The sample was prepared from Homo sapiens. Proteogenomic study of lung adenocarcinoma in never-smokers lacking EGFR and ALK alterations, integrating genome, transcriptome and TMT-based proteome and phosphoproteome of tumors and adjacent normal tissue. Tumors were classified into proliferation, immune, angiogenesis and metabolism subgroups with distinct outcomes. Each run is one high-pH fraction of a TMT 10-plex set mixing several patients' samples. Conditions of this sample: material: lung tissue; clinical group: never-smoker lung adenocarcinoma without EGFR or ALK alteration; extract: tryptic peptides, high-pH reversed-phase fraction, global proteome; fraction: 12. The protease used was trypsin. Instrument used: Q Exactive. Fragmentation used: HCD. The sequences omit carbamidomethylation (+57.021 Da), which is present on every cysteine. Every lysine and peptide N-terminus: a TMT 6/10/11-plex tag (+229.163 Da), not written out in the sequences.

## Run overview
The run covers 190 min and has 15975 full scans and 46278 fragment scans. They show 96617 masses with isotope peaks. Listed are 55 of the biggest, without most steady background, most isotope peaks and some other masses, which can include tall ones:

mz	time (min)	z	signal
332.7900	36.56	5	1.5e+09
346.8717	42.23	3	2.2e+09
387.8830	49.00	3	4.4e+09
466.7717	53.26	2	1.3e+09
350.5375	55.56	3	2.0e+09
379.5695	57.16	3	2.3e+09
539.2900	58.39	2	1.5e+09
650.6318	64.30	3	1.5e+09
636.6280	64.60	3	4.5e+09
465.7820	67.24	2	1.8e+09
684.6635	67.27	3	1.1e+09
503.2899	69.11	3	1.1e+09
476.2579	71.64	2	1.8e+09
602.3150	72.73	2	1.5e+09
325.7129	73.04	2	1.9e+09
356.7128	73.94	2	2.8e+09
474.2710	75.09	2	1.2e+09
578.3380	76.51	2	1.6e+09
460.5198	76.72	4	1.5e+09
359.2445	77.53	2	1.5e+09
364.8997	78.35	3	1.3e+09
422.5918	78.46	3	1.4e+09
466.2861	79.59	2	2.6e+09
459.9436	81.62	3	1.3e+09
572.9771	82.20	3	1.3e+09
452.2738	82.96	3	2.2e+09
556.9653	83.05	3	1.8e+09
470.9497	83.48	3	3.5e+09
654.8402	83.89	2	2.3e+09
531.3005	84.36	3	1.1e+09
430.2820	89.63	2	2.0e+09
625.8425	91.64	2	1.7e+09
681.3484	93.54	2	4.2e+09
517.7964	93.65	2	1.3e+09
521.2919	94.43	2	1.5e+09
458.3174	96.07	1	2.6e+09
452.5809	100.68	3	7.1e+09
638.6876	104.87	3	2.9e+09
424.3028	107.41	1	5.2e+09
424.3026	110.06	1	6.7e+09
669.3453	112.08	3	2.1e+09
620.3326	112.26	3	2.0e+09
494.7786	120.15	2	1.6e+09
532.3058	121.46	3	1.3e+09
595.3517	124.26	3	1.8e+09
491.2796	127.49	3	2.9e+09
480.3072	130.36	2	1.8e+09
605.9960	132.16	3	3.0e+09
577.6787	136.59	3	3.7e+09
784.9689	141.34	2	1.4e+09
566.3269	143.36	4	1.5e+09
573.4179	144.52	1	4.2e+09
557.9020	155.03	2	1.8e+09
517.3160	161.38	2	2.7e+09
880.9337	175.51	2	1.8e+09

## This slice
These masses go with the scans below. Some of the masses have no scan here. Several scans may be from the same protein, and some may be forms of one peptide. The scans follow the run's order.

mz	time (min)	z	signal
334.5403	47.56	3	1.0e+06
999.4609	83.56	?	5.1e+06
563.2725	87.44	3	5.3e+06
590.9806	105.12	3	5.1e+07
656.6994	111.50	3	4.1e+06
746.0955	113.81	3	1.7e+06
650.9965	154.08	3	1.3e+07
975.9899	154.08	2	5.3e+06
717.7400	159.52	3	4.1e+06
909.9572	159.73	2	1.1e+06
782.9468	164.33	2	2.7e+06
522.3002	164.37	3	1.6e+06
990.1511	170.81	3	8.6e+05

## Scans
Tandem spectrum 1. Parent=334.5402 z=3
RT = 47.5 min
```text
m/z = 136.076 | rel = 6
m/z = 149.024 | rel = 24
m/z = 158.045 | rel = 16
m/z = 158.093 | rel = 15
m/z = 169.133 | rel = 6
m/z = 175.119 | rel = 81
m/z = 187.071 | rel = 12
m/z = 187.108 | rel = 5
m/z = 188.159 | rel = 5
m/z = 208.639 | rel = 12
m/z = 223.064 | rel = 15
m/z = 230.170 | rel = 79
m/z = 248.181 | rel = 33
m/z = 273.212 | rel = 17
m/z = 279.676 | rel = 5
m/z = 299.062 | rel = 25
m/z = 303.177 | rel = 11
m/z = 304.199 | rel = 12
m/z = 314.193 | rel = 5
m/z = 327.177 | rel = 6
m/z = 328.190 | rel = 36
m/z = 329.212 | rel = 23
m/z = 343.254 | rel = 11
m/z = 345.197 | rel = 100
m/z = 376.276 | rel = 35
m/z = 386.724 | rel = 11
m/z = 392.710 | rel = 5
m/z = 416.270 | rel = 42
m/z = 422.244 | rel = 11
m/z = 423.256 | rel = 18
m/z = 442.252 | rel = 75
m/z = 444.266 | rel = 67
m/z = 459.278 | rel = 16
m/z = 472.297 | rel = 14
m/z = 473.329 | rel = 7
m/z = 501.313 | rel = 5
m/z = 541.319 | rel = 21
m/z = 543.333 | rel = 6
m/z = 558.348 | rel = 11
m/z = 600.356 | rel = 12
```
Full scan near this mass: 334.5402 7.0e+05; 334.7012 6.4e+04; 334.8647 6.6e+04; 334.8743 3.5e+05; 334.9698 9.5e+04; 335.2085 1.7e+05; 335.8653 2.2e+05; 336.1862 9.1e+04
Fragment ions:
  158.093 y1-NH3
  175.119 y1
  230.170 intact tag
  279.676 y5^2
  329.212 y6^2
  345.197 b1
  416.270 a2
  442.252 y4-NH3
  444.266 b2
  459.278 y4
  541.319 y5-NH3
  543.333 b3
  558.348 y5
  600.356 b4
Candidates:
#1 DVVGRAR | probable
Protein: Signal peptidase complex catalytic subunit SEC11A (SEC11A, P67812) (or a close relative)

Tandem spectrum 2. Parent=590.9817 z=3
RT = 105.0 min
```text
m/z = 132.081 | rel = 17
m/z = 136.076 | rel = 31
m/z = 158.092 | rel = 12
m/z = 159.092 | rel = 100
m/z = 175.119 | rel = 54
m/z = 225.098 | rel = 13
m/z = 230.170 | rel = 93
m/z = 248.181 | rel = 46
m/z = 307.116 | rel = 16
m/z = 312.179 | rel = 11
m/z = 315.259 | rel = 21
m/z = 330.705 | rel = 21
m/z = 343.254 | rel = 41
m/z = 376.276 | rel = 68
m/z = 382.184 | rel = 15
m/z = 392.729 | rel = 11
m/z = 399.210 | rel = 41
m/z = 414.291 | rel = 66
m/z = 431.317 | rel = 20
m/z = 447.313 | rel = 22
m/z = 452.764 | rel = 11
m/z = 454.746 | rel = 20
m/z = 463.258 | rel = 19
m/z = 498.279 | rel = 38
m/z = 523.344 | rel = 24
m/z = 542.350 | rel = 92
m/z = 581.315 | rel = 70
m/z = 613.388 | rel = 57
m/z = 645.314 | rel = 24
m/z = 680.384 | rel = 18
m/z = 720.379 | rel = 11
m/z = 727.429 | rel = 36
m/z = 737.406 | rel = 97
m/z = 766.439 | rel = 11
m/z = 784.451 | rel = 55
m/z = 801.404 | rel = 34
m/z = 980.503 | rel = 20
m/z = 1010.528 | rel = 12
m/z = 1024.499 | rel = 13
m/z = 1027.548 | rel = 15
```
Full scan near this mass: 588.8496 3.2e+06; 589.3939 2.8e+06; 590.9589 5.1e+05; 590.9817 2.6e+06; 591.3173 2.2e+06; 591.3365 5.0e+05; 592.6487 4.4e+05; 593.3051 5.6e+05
Fragment ions:
  158.092 y1-NH3
  159.092 immonium W
  175.119 y1
  225.098 internal SH
  230.170 intact tag
  312.179 y2
  315.259 a1
  343.254 b1
  382.184 y3-NH3
  399.210 y3
  414.291 b2
  498.279 y4
  542.350 b3
  581.315 y5-CH4SO
  613.388 b4
  645.314 y5
  680.384 y6-CH4SO
  727.429 b5
  737.406 y7-CH4SO
  766.439 b6-H2O
  784.451 b6
  801.404 y7
  980.503 y9-CH4SO
  1010.528 b8-NH3
  1027.548 b8
Candidates:
#1 LAQANGWGVM(ox)VSHR | secure
Protein: Alpha-enolase (ENO1, P06733)

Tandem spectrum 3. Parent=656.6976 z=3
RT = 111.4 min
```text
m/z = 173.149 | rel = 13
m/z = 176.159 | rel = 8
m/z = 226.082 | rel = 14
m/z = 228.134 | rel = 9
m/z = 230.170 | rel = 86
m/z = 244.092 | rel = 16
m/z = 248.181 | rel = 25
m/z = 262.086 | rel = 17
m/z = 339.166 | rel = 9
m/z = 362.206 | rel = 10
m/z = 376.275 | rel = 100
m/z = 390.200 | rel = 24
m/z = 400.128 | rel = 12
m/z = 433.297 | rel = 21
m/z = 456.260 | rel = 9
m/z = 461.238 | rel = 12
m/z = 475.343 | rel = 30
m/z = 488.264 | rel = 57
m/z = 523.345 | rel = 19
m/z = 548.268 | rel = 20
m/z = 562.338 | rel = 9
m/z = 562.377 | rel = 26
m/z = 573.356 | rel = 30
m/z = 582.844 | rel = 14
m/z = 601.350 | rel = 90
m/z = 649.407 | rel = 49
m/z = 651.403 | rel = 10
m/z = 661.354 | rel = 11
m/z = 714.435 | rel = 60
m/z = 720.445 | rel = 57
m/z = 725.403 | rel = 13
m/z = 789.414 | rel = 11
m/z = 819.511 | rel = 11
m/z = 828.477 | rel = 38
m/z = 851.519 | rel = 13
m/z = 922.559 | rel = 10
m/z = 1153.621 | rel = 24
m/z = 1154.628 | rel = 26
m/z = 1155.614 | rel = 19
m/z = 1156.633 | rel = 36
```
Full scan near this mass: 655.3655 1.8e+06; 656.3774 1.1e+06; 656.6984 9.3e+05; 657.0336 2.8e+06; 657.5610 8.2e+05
Fragment ions:
  228.134 internal NI
  230.170 intact tag
  262.086 internal NM(ox)
  376.275 y1
  475.343 y2
  488.264 b3
  562.377 y3
  573.356 a4
  601.350 b4
  649.407 y4
  714.435 b5
  720.445 y5
  819.511 y6
  828.477 b6
Candidates:
#1 SGNIINM(ox)SSVASSVK | secure
Protein: Dehydrogenase/reductase SDR family member 6 (BDH2, Q9BUT1)

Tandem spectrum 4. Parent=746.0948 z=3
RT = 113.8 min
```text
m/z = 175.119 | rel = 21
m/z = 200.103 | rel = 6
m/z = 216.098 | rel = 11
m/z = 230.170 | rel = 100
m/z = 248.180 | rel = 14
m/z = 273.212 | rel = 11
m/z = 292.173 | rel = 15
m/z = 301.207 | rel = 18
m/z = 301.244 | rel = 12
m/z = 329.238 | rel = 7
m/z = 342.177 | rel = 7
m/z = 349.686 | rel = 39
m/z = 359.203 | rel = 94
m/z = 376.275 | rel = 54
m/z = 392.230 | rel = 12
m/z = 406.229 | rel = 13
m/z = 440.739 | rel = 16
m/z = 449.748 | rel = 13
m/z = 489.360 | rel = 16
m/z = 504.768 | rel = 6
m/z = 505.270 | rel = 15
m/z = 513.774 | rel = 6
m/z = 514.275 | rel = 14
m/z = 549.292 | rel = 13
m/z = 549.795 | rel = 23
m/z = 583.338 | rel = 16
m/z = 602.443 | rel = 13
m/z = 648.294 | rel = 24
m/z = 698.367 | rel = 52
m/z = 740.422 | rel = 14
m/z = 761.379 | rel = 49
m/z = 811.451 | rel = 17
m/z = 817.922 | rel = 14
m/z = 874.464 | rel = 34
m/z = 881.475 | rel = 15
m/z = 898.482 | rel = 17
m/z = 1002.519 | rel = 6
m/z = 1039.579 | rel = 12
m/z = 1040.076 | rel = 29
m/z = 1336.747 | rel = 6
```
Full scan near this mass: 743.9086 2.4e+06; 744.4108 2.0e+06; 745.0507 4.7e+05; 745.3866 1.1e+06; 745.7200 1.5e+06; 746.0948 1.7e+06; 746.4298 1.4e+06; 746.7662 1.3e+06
Fragment ions:
  230.170 intact tag
  273.212 a1
  301.207 b1
  376.275 y1
  489.360 y2
  602.443 y3
  740.422 parent-NH3^3
  761.379 b9^2
  817.922 b10^2
  874.464 b11^2
Candidates:
#1 AVNEKSCNCLLLK | probable
Protein: Alpha-enolase (ENO1, P06733)

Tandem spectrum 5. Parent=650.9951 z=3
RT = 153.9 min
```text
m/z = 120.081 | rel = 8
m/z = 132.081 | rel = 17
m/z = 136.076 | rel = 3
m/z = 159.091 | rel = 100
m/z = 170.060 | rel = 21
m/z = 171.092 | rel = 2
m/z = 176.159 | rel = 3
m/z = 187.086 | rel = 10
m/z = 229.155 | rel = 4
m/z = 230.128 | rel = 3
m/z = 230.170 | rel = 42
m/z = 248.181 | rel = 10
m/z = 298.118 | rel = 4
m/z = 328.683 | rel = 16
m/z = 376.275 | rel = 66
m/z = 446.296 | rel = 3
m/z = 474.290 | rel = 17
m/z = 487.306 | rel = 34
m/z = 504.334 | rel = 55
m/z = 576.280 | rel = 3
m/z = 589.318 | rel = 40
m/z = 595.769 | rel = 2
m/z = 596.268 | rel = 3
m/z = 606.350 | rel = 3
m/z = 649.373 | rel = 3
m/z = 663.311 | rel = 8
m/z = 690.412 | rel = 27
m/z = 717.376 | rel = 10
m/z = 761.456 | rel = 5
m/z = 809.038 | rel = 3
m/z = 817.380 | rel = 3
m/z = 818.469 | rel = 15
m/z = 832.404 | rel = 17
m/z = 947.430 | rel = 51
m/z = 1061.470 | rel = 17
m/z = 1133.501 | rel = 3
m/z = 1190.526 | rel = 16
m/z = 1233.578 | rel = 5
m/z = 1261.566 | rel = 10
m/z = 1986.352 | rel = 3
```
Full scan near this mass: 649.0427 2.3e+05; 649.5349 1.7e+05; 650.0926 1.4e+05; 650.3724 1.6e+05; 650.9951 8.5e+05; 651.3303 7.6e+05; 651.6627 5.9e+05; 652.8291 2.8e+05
Fragment ions:
  120.081 immonium F
  159.091 immonium W
  230.170 intact tag
  376.275 y1
  446.296 a2
  474.290 b2
  487.306 y2-NH3
  504.334 y2
  589.318 b3
  690.412 y3
  717.376 b4
  761.456 y4
  818.469 y5
  832.404 b5
  947.430 b6
  1133.501 b7
  1190.526 b8
  1233.578 a9
  1261.566 b9
Candidates:
#1 PFDQDDWGAWQK | secure
Protein: Alpha-enolase (ENO1, P06733)

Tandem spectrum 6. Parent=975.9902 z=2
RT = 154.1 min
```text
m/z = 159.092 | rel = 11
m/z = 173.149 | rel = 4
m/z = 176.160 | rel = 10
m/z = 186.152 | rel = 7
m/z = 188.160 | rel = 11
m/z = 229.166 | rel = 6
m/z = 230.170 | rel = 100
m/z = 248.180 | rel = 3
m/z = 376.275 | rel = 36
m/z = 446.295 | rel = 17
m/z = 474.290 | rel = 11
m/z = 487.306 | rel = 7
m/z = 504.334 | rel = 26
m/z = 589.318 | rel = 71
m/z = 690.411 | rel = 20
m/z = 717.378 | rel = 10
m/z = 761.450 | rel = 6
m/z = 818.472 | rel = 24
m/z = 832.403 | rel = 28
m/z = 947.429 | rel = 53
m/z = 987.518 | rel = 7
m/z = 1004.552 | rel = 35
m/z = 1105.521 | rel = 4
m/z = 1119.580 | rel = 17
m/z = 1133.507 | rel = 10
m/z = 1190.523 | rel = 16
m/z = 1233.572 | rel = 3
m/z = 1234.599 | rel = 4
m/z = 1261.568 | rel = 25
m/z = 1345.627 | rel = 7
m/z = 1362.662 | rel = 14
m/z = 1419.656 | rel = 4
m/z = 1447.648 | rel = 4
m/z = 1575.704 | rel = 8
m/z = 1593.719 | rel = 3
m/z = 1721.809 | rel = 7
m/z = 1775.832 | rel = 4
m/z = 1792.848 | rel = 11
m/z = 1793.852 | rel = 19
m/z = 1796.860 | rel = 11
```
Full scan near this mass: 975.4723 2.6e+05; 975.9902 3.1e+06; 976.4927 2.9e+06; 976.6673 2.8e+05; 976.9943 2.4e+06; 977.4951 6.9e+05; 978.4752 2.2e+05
Same neutral mass as scan 5, in a different charge state and at about the same time. Shared peaks include scan 5's b7, b8, b9, y1, y2, y3, y4 and y5.
Fragment ions:
  159.092 immonium W
  230.170 intact tag
  376.275 y1
  446.295 a2
  474.290 b2
  487.306 y2-NH3
  504.334 y2
  589.318 b3
  690.411 y3
  717.378 b4
  761.450 y4
  818.472 y5
  832.403 b5
  947.429 b6
  987.518 y6-NH3
  1004.552 y6
  1105.521 a7
  1119.580 y7
  1133.507 b7
  1190.523 b8
  1233.572 a9
  1234.599 y8
  1261.568 b9
  1345.627 y9-NH3
  1362.662 y9
  1419.656 a10
  1447.648 b10
  1575.704 b11
Candidates:
#1 PFDQDDWGAWQK | secure
Protein: Alpha-enolase (ENO1, P06733)

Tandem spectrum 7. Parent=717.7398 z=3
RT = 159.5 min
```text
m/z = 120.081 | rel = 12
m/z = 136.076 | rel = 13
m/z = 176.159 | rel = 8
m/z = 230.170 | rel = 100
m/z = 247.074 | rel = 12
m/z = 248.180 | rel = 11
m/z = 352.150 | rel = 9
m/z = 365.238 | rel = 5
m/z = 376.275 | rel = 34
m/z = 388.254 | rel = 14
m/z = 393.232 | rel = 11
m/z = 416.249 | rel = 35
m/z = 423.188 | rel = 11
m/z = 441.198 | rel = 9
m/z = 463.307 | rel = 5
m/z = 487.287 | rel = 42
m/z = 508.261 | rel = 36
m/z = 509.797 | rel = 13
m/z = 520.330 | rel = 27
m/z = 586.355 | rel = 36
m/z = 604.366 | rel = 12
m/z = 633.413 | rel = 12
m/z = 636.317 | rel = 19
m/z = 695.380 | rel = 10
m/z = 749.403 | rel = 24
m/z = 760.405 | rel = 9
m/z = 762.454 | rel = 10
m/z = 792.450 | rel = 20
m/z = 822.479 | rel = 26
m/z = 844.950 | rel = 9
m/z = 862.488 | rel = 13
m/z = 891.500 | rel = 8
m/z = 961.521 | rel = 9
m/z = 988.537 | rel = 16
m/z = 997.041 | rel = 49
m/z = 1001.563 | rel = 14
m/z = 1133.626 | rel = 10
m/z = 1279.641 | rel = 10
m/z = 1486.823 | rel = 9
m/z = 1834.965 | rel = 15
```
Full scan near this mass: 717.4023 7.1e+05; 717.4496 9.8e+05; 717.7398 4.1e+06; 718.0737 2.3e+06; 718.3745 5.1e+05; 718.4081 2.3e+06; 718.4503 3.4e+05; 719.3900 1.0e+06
Fragment ions:
  136.076 immonium Y
  230.170 intact tag
  365.238 a1
  376.275 y1
  393.232 b1
  463.307 y2
  508.261 b2
  509.797 b6^2
  520.330 y3
  633.413 y4
  636.317 b3
  695.380 b9^2
  749.403 b4
  762.454 y5
  822.479 y12^2
  844.950 b12^2
  862.488 b5
  891.500 y6
  1001.563 b6-NH3
  1133.626 y8
Candidates:
#1 YN(deam)QLLRIEEELGSK | secure
Protein: Alpha-enolase (ENO1, P06733)

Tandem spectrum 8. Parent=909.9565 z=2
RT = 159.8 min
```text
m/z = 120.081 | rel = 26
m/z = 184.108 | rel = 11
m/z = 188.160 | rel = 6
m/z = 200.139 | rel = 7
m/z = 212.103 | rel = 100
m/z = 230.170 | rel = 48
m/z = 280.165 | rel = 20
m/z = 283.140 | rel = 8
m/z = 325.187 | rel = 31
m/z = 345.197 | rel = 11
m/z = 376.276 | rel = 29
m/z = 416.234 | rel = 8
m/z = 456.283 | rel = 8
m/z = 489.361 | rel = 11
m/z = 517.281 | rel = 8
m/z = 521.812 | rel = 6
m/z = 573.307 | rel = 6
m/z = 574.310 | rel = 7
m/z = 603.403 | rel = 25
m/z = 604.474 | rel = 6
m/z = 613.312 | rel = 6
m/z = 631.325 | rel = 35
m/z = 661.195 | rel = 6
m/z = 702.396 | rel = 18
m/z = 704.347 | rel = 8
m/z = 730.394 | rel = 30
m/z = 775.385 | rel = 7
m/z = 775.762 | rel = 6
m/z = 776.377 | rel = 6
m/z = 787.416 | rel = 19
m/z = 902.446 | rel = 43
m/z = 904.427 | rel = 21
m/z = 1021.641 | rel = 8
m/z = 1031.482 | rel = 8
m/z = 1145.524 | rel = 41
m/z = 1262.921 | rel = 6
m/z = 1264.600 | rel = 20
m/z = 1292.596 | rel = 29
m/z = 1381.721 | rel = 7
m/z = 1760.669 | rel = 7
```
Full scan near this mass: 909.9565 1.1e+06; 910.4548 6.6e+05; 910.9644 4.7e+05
Fragment ions:
  120.081 immonium F
  230.170 intact tag
  283.140 internal APN
  325.187 internal PNI
  345.197 b1
  416.234 b2
  456.283 y4
  517.281 b3
  613.312 b4-H2O
  631.325 b4
  702.396 a5
  730.394 b5
  787.416 b6
  902.446 b7
  1031.482 b8
  1145.524 b10
  1264.600 a11
  1292.596 b11
Candidates:
#1 DATNVGDEGGFAPNIL | secure
Protein: Alpha-enolase (ENO1, P06733) (or a close relative)

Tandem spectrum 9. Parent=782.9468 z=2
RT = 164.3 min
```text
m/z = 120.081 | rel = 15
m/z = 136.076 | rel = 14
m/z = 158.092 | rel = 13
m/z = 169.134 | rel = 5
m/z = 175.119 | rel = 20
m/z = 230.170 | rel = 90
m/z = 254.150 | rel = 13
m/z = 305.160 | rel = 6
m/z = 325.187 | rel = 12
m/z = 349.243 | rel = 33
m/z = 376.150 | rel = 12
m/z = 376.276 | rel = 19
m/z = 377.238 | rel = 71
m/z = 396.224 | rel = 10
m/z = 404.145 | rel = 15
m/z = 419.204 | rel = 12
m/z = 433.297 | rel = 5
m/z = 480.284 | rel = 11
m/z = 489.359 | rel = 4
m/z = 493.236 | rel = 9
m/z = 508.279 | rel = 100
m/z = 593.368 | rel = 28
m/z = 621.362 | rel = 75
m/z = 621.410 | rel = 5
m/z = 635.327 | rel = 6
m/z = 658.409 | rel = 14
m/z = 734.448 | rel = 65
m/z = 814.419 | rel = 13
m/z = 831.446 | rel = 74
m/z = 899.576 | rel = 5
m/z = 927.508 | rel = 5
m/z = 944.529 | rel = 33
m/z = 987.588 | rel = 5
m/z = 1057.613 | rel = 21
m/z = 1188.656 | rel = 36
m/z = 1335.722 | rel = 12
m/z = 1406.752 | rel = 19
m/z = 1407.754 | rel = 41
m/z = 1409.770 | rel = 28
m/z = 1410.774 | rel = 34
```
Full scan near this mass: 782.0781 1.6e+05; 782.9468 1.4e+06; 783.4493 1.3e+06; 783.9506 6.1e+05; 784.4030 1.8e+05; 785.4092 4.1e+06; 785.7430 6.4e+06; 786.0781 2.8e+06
Fragment ions:
  120.081 immonium F
  158.092 y1-NH3
  175.119 y1
  230.170 intact tag
  254.150 internal PVG
  305.160 y2-NH3
  325.187 internal PVGA
  349.243 a1
  377.238 b1
  396.224 internal PVGAA
  419.204 y3-NH3
  480.284 a2
  508.279 b2
  593.368 a3
  621.362 b3
  635.327 y6
  734.448 b4
  814.419 y8-NH3
  831.446 y8
  927.508 y9-NH3
  944.529 y9
  987.588 b7
  1057.613 y10
  1188.656 y11
Candidates:
#1 FMILPVGAANFR | secure
Protein: Alpha-enolase (ENO1, P06733)

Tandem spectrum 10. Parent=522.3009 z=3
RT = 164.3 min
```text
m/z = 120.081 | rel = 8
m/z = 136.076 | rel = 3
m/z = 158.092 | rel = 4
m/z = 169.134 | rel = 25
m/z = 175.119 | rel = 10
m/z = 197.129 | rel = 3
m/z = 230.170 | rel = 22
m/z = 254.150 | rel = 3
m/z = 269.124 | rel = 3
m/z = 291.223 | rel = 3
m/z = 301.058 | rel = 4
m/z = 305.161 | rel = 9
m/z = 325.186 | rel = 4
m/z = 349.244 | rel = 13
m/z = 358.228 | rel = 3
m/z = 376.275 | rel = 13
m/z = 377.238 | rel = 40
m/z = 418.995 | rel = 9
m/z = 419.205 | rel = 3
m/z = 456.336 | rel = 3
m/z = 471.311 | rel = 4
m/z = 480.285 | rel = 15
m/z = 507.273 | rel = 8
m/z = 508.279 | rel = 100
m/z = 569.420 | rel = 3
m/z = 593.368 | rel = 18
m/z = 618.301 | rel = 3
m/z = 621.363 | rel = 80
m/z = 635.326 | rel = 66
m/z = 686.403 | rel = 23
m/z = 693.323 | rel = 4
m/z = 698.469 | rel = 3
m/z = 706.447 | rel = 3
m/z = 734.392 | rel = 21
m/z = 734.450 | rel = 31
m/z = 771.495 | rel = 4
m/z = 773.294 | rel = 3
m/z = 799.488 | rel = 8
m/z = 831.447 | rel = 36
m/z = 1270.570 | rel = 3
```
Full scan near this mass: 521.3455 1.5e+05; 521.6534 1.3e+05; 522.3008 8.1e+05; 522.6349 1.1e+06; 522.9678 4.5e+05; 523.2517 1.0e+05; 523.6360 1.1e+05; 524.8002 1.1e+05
Same neutral mass as scan 9, at another charge and at about the same time. Recurring here: that scan's b1, b2, b3, b4, y1, y6 and y8.
Fragment ions:
  120.081 immonium F
  158.092 y1-NH3
  169.134 internal PV-CO
  175.119 y1
  197.129 internal PV
  230.170 intact tag
  254.150 internal PVG
  305.161 y2-NH3
  325.186 internal PVGA
  349.244 a1
  377.238 b1
  419.205 y3-NH3
  480.285 a2
  508.279 b2
  593.368 a3
  618.301 y6-NH3
  621.363 b3
  635.326 y6
  734.392 y7
  734.450 b4
  831.447 y8
Candidates:
#1 FMILPVGAANFR | secure
Protein: Alpha-enolase (ENO1, P06733)

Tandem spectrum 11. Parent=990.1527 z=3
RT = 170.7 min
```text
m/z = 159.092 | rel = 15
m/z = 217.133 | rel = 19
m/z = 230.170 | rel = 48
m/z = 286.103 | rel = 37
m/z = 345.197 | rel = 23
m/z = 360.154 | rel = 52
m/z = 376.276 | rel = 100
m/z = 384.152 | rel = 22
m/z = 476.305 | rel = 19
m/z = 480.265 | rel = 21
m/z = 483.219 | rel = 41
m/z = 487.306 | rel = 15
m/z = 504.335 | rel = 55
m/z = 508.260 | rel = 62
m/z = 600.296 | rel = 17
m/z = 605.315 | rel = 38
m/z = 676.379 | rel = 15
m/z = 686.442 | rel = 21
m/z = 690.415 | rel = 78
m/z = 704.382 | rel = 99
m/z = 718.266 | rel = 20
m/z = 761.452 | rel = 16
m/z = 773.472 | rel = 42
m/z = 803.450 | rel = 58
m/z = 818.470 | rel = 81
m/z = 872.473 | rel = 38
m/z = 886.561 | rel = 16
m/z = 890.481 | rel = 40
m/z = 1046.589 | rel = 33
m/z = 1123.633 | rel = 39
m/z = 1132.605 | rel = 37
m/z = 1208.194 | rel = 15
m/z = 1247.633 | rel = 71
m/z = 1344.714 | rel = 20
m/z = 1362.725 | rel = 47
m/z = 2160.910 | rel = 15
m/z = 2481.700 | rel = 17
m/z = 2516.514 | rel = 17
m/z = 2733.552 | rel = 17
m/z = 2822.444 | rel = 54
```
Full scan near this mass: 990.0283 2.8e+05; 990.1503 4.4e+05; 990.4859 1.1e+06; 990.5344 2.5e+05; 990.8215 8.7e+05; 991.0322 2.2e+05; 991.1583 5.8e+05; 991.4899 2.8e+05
Compared with scan 6, the neutral mass is about 1017.47 Da heavier. The peaks in common include that scan's y1, y2, y3, y4 and y5.
Fragment ions:
  159.092 immonium W
  230.170 intact tag
  345.197 b1
  360.154 internal DPF
  376.276 y1
  480.265 a2
  487.306 y2-NH3
  504.335 y2
  508.260 b2
  605.315 b3
  690.415 y3
  704.382 b4
  718.266 internal PFDQDD
  761.452 y4
  803.450 b5
  818.470 y5
  872.473 b6-H2O
  890.481 b6
  1132.605 b8
  1247.633 b9
Candidates:
#1 DYPVVSIEDPFDQDDWGAWQK | secure
Protein: Alpha-enolase (ENO1, P06733)

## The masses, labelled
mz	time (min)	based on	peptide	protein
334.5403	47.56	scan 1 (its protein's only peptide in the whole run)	DVVGRAR	SEC11A (or a close relative) (rests on one peptide)
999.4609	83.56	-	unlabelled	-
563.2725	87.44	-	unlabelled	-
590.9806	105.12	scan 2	LAQANGWGVM(ox)VSHR	ENO1
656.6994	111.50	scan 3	SGNIINM(ox)SSVASSVK	BDH2
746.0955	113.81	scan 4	AVNEKSCNCLLLK	ENO1
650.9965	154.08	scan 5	PFDQDDWGAWQK	ENO1
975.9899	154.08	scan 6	PFDQDDWGAWQK	ENO1
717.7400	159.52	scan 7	YN(deam)QLLRIEEELGSK	ENO1
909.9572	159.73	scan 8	DATNVGDEGGFAPNIL	ENO1 (or a close relative)
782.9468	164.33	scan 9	FMILPVGAANFR	ENO1
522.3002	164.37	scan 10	FMILPVGAANFR	ENO1
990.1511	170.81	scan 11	DYPVVSIEDPFDQDDWGAWQK	ENO1

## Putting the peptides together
- Scans 2, 4, 5, 6, 7, 8, 9, 10 and 11: 7 peptides of Alpha-enolase (ENO1, P06733). These scans cover residues 168-179, 203-218, 286-306, 331-343, 359-372 and 407-420 of its 434 residues. 1 of the peptides could also come from a close relative.